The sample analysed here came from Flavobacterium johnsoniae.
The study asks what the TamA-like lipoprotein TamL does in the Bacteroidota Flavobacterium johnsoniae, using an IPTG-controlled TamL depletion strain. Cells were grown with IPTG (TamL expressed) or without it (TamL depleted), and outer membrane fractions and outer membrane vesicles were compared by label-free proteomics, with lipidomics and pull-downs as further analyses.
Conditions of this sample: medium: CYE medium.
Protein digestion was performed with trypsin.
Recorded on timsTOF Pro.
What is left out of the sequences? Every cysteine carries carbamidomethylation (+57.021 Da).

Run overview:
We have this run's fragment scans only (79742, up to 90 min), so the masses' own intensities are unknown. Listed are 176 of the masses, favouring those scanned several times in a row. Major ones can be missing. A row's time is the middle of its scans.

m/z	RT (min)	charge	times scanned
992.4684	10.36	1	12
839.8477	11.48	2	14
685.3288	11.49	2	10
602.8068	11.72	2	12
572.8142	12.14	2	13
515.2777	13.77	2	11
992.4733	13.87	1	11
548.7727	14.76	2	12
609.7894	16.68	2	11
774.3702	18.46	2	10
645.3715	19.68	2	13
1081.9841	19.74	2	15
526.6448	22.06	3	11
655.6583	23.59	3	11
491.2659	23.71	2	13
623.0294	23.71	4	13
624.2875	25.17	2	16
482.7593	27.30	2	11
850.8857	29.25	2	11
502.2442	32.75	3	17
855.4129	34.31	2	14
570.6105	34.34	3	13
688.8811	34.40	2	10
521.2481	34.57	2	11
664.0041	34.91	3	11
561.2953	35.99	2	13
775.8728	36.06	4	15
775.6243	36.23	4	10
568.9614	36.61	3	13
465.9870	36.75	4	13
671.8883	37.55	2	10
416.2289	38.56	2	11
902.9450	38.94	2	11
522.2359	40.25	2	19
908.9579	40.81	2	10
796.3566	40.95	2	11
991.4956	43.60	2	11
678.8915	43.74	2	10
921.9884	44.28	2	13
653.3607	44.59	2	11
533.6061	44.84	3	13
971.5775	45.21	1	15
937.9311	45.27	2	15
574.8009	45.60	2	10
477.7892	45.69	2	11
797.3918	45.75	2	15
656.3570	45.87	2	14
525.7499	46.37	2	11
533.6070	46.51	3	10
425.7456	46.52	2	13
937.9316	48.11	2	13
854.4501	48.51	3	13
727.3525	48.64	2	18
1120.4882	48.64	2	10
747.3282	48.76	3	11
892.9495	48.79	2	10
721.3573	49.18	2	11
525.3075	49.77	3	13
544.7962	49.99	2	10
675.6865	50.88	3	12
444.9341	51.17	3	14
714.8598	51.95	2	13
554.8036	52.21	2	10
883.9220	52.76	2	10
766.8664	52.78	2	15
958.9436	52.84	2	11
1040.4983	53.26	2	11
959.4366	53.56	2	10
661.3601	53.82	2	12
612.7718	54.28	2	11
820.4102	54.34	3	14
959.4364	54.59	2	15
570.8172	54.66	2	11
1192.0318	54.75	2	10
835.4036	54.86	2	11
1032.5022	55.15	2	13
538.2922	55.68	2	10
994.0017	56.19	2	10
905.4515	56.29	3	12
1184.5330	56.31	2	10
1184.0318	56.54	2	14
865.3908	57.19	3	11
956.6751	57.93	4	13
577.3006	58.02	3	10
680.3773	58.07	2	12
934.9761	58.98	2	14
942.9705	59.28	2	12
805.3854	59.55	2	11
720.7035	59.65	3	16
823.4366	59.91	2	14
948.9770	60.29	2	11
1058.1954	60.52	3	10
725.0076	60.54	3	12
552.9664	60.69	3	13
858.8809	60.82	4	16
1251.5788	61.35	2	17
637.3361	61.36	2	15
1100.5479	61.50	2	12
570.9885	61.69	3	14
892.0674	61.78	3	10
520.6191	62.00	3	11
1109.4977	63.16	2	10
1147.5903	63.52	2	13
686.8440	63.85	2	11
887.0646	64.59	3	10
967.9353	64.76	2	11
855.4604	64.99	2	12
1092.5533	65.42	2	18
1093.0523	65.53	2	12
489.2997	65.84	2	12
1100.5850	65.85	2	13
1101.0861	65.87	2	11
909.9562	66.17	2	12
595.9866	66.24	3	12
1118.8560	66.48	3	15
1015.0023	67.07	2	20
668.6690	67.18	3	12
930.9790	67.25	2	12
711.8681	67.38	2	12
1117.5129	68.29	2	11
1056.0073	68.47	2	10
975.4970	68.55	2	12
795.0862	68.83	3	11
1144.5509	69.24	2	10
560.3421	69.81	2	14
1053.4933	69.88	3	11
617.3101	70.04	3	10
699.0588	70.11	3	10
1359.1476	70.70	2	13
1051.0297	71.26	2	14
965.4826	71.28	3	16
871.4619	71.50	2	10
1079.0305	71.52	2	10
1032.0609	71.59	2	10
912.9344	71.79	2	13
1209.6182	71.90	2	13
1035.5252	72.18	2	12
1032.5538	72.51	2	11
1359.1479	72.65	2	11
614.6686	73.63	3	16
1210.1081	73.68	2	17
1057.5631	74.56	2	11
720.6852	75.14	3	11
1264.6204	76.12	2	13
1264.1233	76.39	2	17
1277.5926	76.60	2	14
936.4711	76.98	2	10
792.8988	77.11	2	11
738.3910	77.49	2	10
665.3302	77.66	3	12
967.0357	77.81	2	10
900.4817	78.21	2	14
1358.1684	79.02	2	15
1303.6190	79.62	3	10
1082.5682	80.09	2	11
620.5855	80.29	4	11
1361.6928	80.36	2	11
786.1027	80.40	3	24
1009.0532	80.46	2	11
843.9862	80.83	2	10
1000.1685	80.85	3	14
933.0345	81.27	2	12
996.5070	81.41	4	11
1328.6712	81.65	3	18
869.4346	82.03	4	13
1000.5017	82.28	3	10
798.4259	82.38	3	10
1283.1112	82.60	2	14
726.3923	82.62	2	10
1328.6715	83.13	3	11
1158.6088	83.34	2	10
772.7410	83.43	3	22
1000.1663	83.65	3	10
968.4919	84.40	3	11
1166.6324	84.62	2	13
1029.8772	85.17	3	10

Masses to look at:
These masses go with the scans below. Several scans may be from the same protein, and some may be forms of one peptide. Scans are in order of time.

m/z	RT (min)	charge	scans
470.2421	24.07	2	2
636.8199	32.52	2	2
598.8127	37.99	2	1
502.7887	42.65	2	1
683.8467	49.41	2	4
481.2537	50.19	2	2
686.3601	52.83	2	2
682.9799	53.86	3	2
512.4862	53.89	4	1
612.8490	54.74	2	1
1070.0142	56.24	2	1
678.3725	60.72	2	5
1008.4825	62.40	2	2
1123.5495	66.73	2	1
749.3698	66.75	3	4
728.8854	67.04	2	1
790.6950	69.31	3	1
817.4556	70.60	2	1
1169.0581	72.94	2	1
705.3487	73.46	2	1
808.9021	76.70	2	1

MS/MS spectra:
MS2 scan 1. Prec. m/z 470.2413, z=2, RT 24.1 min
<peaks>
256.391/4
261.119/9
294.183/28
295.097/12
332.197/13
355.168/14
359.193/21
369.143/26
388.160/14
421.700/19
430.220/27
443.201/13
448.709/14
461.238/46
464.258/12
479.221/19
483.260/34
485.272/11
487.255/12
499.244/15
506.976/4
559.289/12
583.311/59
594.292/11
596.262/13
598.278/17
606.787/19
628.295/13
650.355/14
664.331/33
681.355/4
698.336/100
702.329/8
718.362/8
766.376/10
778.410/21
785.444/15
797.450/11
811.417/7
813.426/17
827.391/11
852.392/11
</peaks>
Ions assigned: y(2) = 294.183 | precursor-H2O++ = 461.238 | y(4)-H2O = 464.258 | y(5) = 583.311 | b(6)-H2O = 628.295 | y(6) = 698.336 | y(7) = 811.417
Candidate peptides:
1. QIDTSTFK 99%

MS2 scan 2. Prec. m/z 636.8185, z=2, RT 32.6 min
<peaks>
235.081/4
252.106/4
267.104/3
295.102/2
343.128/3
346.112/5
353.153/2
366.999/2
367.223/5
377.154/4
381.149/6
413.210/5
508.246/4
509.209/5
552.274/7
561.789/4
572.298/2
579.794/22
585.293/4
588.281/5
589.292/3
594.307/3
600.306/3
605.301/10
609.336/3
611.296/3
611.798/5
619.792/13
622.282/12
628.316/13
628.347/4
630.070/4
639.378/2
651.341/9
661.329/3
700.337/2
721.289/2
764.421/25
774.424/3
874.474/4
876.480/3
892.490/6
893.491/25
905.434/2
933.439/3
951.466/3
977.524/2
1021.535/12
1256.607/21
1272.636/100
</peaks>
Ions assigned: b(2)-NH3 = 235.081 | b(2) = 252.106 | a(3) = 353.153 | b(3) = 381.149 | internal-HEQL = 508.246 | b(4) = 509.209 | y(4) = 552.274 | y(9)++ = 579.794 | b(5) = 622.282 | precursor-NH3++ = 628.316 | y(5) = 651.341 | y(6) = 764.421 | y(7)-H2O = 874.474 | y(7) = 892.490 | b(8)-H2O = 933.439 | b(8) = 951.466 | y(8) = 1021.535
Candidate peptides:
1. NHEQLVTEFR 99%

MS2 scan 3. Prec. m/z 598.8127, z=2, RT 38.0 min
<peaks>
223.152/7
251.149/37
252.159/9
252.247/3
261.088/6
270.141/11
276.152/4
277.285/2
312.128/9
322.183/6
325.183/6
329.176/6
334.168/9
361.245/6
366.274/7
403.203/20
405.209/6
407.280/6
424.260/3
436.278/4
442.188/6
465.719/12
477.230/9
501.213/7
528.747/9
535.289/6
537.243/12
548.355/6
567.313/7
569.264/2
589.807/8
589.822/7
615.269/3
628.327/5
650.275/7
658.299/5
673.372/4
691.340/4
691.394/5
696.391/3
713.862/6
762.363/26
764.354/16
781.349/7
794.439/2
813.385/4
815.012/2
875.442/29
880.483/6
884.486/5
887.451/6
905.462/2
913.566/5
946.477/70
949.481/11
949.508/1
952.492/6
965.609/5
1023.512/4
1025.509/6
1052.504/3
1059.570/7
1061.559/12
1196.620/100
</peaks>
Ions assigned: a(2) = 223.152 | b(2) = 251.149 | b(3) = 322.183 | y(4) = 403.203 | y(5)-NH3 = 501.213 | b(5) = 548.355 | precursor-H2O++ = 589.807 | y(7) = 762.363 | b(7) = 794.439 | y(8) = 875.442 | y(9) = 946.477 | y(10) = 1059.570 | precursor = 1196.620
Candidate peptides:
1. HLAIIMDGNGR 99%

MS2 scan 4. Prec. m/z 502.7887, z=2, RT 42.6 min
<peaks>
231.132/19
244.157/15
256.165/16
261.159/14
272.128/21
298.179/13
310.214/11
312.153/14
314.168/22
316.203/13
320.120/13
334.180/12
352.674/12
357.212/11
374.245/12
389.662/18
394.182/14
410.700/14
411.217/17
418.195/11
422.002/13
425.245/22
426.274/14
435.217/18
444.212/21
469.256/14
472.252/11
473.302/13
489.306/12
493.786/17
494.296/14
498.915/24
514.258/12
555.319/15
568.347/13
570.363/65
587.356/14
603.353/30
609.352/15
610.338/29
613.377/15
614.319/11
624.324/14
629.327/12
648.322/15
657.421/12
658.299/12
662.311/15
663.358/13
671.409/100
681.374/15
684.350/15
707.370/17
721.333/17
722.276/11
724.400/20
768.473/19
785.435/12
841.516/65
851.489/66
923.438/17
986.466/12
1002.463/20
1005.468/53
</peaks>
Ions assigned: y(2) = 261.159 | internal-TPV = 298.179 | internal-PVI = 310.214 | b(3) = 334.180 | y(3)-NH3 = 357.212 | y(3) = 374.245 | b(4) = 435.217 | y(4) = 473.302 | precursor-H2O++ = 493.786 | b(5)-H2O = 514.258 | y(5) = 570.363 | y(6) = 671.409 | y(8) = 841.516
Candidate peptides:
1. YGITPVINK 90%

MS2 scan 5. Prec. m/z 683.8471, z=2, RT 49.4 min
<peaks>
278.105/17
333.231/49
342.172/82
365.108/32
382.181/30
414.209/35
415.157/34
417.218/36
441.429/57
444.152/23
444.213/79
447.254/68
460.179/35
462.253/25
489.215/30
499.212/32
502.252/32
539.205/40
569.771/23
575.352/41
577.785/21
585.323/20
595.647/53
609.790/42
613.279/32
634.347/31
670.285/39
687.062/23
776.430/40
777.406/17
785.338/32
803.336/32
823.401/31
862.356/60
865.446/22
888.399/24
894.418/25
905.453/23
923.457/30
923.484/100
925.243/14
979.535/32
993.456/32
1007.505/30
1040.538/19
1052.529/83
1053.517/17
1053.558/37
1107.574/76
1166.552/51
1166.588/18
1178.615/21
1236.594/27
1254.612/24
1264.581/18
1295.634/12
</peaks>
Ions assigned: b(4) = 444.213 | y(4) = 462.253 | y(7) = 776.430 | b(8)-NH3 = 888.399 | b(8) = 905.453 | y(8) = 923.484 | y(9) = 1052.529 | y(10) = 1166.552 | y(11)-NH3 = 1236.594
Candidate peptides:
1. LSNEFSNISEVK 90%

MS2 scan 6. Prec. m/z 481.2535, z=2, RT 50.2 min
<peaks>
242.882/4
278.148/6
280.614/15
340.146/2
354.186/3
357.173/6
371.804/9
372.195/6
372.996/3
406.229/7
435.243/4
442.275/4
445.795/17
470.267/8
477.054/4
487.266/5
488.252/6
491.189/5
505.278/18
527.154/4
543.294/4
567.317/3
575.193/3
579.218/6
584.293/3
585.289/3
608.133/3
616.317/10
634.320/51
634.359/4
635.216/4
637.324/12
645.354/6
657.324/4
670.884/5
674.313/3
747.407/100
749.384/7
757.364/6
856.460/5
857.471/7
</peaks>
Ions assigned: y(4)-H2O = 487.266 | y(4)-NH3 = 488.252 | y(4) = 505.278 | b(5) = 585.289 | y(5)-H2O = 616.317 | y(5) = 634.320 | y(6) = 747.407
Candidate peptides:
1. DVIEQVMK 99%

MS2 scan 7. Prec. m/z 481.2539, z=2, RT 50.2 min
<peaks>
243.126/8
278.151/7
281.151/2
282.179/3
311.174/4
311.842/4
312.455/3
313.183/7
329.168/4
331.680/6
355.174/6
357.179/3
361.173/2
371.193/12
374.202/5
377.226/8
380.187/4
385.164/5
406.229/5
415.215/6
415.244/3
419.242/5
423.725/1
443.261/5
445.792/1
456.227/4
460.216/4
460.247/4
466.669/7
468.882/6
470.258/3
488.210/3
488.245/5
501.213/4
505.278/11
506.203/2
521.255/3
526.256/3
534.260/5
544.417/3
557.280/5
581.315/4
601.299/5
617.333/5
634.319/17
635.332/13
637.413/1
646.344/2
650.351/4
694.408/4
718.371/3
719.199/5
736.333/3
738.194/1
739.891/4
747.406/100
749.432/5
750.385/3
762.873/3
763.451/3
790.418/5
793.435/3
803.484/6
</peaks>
Same precursor as scan 6 and at about the same time. Recurring here: that scan's y(4), y(5) and y(6).
Ions assigned: y(2) = 278.151 | internal-IEQ = 371.193 | y(6)++ = 374.202 | y(3) = 377.226 | internal-VIEQ = 470.258 | y(4)-NH3 = 488.245 | y(4) = 505.278 | y(5) = 634.319 | y(6) = 747.406
Candidate peptides:
1. DVIEQVMK 99%

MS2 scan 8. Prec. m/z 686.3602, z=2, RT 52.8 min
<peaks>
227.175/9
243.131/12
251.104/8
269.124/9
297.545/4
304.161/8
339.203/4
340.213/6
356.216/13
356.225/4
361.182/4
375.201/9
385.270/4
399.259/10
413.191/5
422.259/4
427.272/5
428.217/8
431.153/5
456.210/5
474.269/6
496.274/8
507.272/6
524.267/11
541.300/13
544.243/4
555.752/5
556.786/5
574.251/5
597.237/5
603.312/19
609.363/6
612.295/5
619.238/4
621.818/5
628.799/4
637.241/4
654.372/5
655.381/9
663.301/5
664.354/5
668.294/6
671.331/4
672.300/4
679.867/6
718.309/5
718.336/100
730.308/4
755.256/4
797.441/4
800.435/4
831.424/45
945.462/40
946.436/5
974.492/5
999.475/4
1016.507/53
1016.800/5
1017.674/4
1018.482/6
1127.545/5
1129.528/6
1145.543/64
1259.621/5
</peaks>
Ions assigned: b(2) = 227.175 | internal-LE = 243.131 | y(2) = 304.161 | b(3) = 356.216 | y(3) = 375.201 | internal-LEAN = 428.217 | y(4) = 474.269 | b(5)-NH3 = 524.267 | b(5) = 541.300 | y(5) = 603.312 | b(6) = 654.372 | y(6) = 718.336 | y(7) = 831.424 | y(8) = 945.462 | y(9)-NH3 = 999.475 | y(9) = 1016.507 | y(10)-H2O = 1127.545 | y(10) = 1145.543
Candidate peptides:
1. ILEANIDEVAER 99%

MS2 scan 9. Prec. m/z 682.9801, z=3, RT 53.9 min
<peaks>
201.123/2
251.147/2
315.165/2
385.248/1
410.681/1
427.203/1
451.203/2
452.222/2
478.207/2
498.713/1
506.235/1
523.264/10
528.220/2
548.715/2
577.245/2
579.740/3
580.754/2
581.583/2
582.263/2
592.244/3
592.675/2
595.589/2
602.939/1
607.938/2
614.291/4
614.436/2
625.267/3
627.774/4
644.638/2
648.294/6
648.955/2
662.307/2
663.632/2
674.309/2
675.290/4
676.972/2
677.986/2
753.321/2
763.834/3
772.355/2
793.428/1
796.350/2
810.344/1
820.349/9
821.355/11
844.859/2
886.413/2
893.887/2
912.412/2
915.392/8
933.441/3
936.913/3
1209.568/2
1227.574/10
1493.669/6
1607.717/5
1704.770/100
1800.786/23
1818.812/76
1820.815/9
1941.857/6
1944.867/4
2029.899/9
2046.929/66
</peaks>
Ions assigned: a(2) = 201.123 | a(3) = 315.165 | b(7)++ = 410.681 | y(4) = 452.222 | internal-PNEH = 478.207 | y(5)-NH3 = 506.235 | y(5) = 523.264 | internal-NEHF = 528.220 | b(10)++ = 614.291 | y(16)+++ = 644.638 | b(11)-NH3++ = 674.309 | precursor-H2O+++ = 676.972 | b(7) = 820.349 | y(8) = 933.441 | b(16)++ = 936.913 | b(10)-H2O = 1209.568 | b(10) = 1227.574 | y(12) = 1493.669 | y(13) = 1607.717 | y(14) = 1704.770 | y(15)-H2O = 1800.786 | y(15) = 1818.812 | precursor = 2046.929
Candidate peptides:
1. DINPNEHFFLHCAGGYR 99%

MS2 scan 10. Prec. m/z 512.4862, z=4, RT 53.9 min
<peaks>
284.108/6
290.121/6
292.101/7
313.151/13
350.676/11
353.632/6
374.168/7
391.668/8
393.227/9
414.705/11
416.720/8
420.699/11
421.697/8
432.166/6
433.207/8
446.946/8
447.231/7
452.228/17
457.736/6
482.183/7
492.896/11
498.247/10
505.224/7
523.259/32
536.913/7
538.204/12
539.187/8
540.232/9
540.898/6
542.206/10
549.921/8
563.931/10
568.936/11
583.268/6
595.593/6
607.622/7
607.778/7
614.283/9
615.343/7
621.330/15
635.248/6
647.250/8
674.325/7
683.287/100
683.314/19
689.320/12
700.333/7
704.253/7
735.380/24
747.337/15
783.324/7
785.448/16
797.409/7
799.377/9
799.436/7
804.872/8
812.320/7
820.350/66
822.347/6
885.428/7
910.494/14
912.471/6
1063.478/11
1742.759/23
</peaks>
The same neutral mass as scan 9, at another charge and at about the same time. Recurring here: scan 9's b(7), b(10)++, y(4) and y(5).
Ions assigned: y(4) = 452.228 | y(5) = 523.259 | y(14)+++ = 568.936 | b(10)++ = 614.283 | b(6) = 683.287 | y(12)++ = 747.337 | b(7) = 820.350 | y(9)-NH3 = 1063.478
Candidate peptides:
1. DINPNEHFFLHCAGGYR 90%

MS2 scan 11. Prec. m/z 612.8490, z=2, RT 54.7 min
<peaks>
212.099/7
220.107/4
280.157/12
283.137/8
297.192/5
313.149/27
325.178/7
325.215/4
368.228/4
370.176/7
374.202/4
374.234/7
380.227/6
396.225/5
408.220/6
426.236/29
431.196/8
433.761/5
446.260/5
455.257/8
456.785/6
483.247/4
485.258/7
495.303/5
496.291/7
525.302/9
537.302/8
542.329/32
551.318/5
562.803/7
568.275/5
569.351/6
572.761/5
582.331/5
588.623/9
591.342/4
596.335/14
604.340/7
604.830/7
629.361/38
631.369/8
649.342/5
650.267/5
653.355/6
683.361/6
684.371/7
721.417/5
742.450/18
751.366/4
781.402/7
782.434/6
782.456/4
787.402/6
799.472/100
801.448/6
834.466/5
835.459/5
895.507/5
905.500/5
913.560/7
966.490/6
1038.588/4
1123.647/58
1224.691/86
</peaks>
Ions assigned: internal-PAN = 283.137 | b(3) = 313.149 | y(3) = 374.234 | internal-PANL = 396.225 | b(4)-H2O = 408.220 | b(4) = 426.236 | y(9)++ = 456.785 | b(5) = 483.247 | y(5)-NH3 = 525.302 | y(5) = 542.329 | b(6) = 596.335 | precursor-NH3++ = 604.340 | y(6) = 629.361 | b(7) = 683.361 | y(7) = 742.450 | y(8)-NH3 = 782.434 | y(8) = 799.472 | y(9)-NH3 = 895.507 | y(11) = 1123.647 | precursor = 1224.691
Candidate peptides:
1. TPNIGISPANLK 99%

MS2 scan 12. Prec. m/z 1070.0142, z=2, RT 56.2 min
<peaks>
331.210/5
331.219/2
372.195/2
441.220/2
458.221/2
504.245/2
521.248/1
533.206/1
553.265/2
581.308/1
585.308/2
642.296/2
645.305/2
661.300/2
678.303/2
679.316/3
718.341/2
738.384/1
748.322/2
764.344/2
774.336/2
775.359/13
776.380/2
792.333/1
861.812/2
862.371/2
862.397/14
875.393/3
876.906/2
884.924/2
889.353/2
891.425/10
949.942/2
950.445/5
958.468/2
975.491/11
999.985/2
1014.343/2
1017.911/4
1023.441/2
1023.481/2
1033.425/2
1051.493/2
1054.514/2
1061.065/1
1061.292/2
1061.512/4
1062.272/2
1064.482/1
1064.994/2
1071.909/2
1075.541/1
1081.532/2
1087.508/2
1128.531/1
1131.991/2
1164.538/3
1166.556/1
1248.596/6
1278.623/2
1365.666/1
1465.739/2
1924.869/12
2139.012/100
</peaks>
Ions assigned: y(3) = 331.210 | b(5) = 458.221 | b(7) = 678.303 | y(7) = 718.341 | b(8)-H2O = 774.336 | y(8) = 775.359 | y(9) = 862.397 | y(17)++ = 884.924 | b(9) = 891.425 | y(10)-NH3 = 958.468 | y(10) = 975.491 | b(10)-H2O = 1033.425 | precursor-NH3++ = 1061.512 | b(11) = 1164.538 | y(12) = 1248.596 | precursor = 2139.012
Candidate peptides:
1. AAVESGYNVCIISGGSNEGVR 90%

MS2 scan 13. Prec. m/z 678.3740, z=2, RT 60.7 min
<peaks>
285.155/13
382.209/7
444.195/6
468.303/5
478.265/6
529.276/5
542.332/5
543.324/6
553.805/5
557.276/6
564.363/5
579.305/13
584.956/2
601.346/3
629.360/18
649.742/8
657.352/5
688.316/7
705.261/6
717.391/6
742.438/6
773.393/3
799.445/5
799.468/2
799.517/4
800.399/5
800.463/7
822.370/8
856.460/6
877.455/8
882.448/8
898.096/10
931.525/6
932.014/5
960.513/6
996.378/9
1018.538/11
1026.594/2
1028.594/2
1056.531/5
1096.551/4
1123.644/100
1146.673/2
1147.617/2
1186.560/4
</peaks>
Compared with scan 11, the neutral mass is about 131.05 Da heavier. The peaks in common include scan 11's y(5), y(6), y(7), y(8) and y(11). Shifted by that mass: that scan's b(3) to 444.195 (b(4) here), b(4) to 557.276 (b(5) here).
Ions assigned: internal-NIG = 285.155 | internal-PNIG = 382.209 | b(4) = 444.195 | y(5) = 542.332 | y(11)-NH3++ = 553.805 | b(5) = 557.276 | y(6) = 629.360 | y(7) = 742.438 | y(8) = 799.468 | y(10) = 1026.594 | b(11) = 1096.551 | y(11) = 1123.644
Candidate peptides:
1. MTPNIGISPANLK 99%

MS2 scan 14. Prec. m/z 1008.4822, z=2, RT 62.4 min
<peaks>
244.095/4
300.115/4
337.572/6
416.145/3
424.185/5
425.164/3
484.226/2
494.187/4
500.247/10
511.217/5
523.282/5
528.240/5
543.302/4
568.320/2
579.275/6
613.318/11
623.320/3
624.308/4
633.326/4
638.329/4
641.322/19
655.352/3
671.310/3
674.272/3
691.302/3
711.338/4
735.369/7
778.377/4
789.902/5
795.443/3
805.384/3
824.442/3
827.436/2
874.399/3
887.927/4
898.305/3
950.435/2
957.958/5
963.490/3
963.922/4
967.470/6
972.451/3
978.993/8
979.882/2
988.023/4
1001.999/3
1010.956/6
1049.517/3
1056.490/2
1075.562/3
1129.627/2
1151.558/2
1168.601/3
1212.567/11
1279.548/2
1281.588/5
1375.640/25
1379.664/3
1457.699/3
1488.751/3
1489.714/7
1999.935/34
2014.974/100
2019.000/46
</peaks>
Ions assigned: b(2) = 244.095 | a(5) = 500.247 | b(5)-NH3 = 511.217 | b(5) = 528.240 | b(6)-H2O = 623.320 | b(6)-NH3 = 624.308 | b(6) = 641.322 | b(8)-NH3 = 950.435 | b(8) = 967.470 | y(10) = 1049.517 | y(11) = 1212.567 | b(11) = 1281.588 | y(12) = 1375.640 | y(13) = 1488.751
Candidate peptides:
1. NENGLIYYSLNGSSEEVK 90%

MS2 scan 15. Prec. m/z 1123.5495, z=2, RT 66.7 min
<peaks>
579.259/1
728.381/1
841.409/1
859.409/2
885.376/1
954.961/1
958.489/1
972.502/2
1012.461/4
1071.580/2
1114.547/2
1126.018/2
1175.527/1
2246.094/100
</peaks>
Ions assigned: y(6) = 579.259 | b(8)-H2O = 841.409 | b(8) = 859.409 | b(9) = 972.502 | y(11) = 1012.461 | b(10) = 1071.580 | precursor-H2O++ = 1114.547 | y(12) = 1175.527 | precursor = 2246.094
Candidate peptides:
1. IMTLADDVIVYPAHGAGSACGK 60%

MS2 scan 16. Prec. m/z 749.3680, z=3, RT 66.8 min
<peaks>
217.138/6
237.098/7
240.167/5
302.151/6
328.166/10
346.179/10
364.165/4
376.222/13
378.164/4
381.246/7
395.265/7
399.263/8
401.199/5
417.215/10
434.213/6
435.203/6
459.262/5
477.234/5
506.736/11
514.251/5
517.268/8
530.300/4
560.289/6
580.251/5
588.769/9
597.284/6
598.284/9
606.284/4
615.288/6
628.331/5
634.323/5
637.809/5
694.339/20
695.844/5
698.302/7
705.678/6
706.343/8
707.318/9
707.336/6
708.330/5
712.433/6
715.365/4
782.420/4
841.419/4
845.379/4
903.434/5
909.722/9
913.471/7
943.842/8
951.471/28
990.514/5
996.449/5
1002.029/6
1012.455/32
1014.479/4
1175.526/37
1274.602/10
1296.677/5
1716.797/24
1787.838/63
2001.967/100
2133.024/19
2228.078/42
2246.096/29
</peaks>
Ions assigned: a(2) = 217.138 | b(3)-H2O = 328.166 | b(3) = 346.179 | y(3) = 364.165 | internal-IVY = 376.222 | internal-MTLA = 417.215 | internal-PAHGA = 434.213 | y(4) = 435.203 | b(4) = 459.262 | y(11)++ = 506.736 | b(5) = 530.300 | y(13)++ = 637.809 | y(14)++ = 694.339 | y(8) = 707.318 | b(8)-H2O = 841.419 | y(11) = 1012.455 | y(12) = 1175.526 | y(13) = 1274.602 | y(17) = 1716.797 | y(18) = 1787.838 | y(20) = 2001.967 | y(21) = 2133.024 | precursor = 2246.096
Candidate peptides:
1. IMTLADDVIVYPAHGAGSACGK 99%

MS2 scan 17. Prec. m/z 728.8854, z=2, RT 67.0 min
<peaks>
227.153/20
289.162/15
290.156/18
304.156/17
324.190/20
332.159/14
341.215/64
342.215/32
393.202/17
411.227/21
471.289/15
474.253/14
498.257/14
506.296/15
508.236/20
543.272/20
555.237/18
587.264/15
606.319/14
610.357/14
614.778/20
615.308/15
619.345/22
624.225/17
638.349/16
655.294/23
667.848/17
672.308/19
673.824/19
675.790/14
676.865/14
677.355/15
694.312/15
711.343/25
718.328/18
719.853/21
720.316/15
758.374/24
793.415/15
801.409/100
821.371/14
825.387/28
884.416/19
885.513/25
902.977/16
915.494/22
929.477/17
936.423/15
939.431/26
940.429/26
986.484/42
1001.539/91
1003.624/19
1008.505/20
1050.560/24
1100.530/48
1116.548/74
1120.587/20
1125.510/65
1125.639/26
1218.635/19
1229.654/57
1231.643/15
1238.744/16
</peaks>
Ions assigned: b(3)-NH3 = 324.190 | b(3) = 341.215 | y(4) = 471.289 | b(5) = 543.272 | y(11)-H2O++ = 606.319 | b(6)-H2O = 638.349 | y(7) = 801.409 | b(9) = 986.484 | y(9) = 1001.539 | b(10) = 1100.530 | y(10) = 1116.548 | y(11) = 1229.654
Candidate peptides:
1. NLLDSIDQSNLPK 99%

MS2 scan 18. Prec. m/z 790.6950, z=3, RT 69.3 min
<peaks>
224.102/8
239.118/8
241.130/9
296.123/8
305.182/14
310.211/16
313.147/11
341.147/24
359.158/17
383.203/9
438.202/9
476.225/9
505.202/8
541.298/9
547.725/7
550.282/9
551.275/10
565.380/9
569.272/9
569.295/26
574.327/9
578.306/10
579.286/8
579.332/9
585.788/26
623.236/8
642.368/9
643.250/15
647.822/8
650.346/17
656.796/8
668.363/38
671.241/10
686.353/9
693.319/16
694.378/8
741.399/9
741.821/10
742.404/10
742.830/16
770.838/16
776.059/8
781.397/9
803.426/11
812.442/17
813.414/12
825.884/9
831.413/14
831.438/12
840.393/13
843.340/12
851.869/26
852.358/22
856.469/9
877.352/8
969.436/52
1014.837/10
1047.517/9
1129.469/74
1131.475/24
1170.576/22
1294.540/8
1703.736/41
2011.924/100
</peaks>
Ions assigned: y(3) = 305.182 | internal-PIV = 310.211 | b(4)-H2O = 341.147 | b(4) = 359.158 | b(5)-H2O = 438.202 | a(6) = 541.298 | b(6) = 569.295 | y(5) = 578.306 | internal-PNAACE = 643.250 | b(7)-H2O = 650.346 | b(7) = 668.363 | y(6) = 693.319 | y(13)++ = 741.821 | b(8)-H2O = 813.414 | y(7) = 840.393 | y(15)-NH3++ = 843.340 | y(15)++ = 851.869 | y(8) = 969.436 | y(9) = 1129.469 | b(12) = 1170.576 | y(18) = 2011.924
Candidate peptides:
1. ETGAPIVYGPNAACEFDCISAK 99%

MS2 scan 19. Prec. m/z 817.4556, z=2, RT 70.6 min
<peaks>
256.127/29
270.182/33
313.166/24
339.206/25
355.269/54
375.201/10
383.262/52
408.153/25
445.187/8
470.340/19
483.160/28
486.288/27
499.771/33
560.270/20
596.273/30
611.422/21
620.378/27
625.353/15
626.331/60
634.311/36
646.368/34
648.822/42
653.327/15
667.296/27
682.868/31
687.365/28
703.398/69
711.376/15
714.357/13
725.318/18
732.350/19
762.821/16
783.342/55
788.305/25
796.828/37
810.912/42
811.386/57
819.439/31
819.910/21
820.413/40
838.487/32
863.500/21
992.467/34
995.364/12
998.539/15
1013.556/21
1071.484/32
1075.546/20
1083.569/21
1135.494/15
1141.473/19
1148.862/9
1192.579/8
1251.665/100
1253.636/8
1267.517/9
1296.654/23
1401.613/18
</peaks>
Ions assigned: internal-PAS = 256.127 | b(3) = 270.182 | a(4) = 355.269 | b(4) = 383.262 | y(4) = 486.288 | b(7)-H2O = 620.378 | y(12)++ = 626.331 | y(13)++ = 682.868 | y(14)++ = 711.376 | b(9) = 863.500 | y(10) = 1083.569 | y(12) = 1251.665
Candidate peptides:
1. LVGLPASPQDAVPEIK 90%

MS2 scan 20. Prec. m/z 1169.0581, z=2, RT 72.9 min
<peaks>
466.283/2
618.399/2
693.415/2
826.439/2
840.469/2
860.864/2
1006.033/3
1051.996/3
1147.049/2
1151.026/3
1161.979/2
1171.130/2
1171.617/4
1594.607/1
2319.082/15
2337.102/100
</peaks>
Ions assigned: none
Candidate peptides: none found

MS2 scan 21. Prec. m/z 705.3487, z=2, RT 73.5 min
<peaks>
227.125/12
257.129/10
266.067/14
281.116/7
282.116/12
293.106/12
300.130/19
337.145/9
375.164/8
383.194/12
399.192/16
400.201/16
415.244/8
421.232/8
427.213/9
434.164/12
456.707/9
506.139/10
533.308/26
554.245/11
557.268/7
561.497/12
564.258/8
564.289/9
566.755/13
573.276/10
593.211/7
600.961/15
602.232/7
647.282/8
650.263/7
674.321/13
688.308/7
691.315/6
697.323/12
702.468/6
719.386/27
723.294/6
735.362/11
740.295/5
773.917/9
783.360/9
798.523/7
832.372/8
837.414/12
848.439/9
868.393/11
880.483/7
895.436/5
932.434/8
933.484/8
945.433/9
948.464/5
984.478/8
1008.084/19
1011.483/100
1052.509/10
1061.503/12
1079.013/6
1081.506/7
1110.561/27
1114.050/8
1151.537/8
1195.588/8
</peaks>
Ions assigned: b(3)-H2O = 282.116 | b(3) = 300.130 | b(4) = 399.192 | y(4) = 533.308 | b(6) = 691.315 | y(5) = 719.386 | y(6) = 848.439 | y(7) = 1011.483 | y(8) = 1110.561
Candidate peptides:
1. GNQVYEWLWSK 99%

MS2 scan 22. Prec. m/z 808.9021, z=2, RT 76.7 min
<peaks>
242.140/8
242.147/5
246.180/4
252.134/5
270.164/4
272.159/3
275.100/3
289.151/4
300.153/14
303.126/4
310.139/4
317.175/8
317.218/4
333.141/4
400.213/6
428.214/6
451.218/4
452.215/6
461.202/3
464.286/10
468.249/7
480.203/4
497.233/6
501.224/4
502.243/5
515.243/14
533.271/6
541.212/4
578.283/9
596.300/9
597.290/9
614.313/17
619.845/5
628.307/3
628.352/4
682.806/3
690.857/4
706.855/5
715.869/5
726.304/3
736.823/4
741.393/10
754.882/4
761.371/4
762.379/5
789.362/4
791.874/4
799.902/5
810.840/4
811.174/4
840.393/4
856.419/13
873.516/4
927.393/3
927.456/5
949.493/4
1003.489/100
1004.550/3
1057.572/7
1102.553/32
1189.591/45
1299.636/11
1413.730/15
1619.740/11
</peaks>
Ions assigned: y(2) = 246.180 | a(3) = 272.159 | b(3) = 300.153 | y(3) = 317.218 | b(4) = 428.214 | y(4) = 464.286 | b(5)-H2O = 497.233 | y(8)++ = 502.243 | b(5) = 515.243 | b(6)-H2O = 596.300 | b(6)-NH3 = 597.290 | b(6) = 614.313 | y(12)-H2O++ = 706.855 | y(12)++ = 715.869 | y(6) = 741.393 | precursor-H2O++ = 799.902 | y(7) = 856.419 | y(8) = 1003.489 | y(9) = 1102.553 | y(10) = 1189.591 | y(11)-H2O = 1299.636
Candidate peptides:
1. GELQSVFDNYFAVK 99%

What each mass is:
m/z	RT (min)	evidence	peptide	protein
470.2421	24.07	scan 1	QIDTSTFK	Threonylcarbamoyl-AMP synthase (A0A1J7BPT0)
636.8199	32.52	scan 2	NHEQLVTEFR	Ferritin, Dps family protein (A5FHH9)
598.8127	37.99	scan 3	HLAIIMDGNGR	Isoprenyl transferase (A5FJ91)
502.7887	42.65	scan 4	YGITPVINK	Outer membrane protein beta-barrel domain-containing protein (A5FEI0)
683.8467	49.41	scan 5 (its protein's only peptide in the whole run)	LSNEFSNISEVK	Uncharacterized protein (A0A1M5KWP4) (rests on one peptide)
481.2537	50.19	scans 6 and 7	DVIEQVMK	3-deoxy-D-manno-octulosonate 8-phosphate phosphatase (KDO 8-P phosphatase) (A0A1M5SK92)
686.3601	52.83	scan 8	ILEANIDEVAER	Ferritin, Dps family protein (A5FHH9)
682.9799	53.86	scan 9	DINPNEHFFLHCAGGYR	Beta-lactamase domain protein (A5FA92)
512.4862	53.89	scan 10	DINPNEHFFLHCAGGYR	Beta-lactamase domain protein (A5FA92)
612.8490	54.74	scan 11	TPNIGISPANLK	Ferritin, Dps family protein (A5FHH9)
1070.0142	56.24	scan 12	AAVESGYNVCIISGGSNEGVR	3-deoxy-D-manno-octulosonate 8-phosphate phosphatase (KDO 8-P phosphatase) (A0A1M5SK92)
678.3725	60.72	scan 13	MTPNIGISPANLK	Ferritin, Dps family protein (A5FHH9)
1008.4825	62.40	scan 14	NENGLIYYSLNGSSEEVK	Uncharacterized protein (A0A1M6PS44)
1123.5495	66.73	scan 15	IMTLADDVIVYPAHGAGSACGK (uncertain)	Beta-lactamase domain protein (A5FA92), if the peptide is right
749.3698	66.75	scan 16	IMTLADDVIVYPAHGAGSACGK	Beta-lactamase domain protein (A5FA92)
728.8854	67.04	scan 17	NLLDSIDQSNLPK	Isoprenyl transferase (A5FJ91)
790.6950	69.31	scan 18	ETGAPIVYGPNAACEFDCISAK	Beta-lactamase domain protein (A5FA92)
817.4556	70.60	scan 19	LVGLPASPQDAVPEIK	3-deoxy-D-manno-octulosonate 8-phosphate phosphatase (KDO 8-P phosphatase) (A0A1M5SK92)
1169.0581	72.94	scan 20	no label	-
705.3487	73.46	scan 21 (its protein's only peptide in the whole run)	GNQVYEWLWSK	rlmN (rests on one peptide)
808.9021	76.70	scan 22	GELQSVFDNYFAVK	DUF3347 domain-containing protein (A0A1M5KQ10)

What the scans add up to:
- Scans 2, 8, 11 and 13: 4 peptides of Ferritin, Dps family protein (Fjoh_2320, A5FHH9). These scans cover residues 1-13, 58-69 and 110-119 of its 157 residues.
- Scans 3 and 17: 2 peptides of Isoprenyl transferase (Fjoh_1691, A5FJ91). These scans cover residues 2-25 of its 246 residues.
- Scans 6, 7, 12 and 19: 3 peptides of 3-deoxy-D-manno-octulosonate 8-phosphate phosphatase (KDO 8-P phosphatase) (SAMN05444388_11029, A0A1M5SK92). These scans cover residues 50-70, 121-136 and 154-161 of its 175 residues.
- Scans 9, 10, 16 and 18: 3 peptides of Beta-lactamase domain protein (Fjoh_4881, A5FA92). These scans cover residues 69-90, 169-190 and 411-427 of its 471 residues. Scan 15 may belong here too.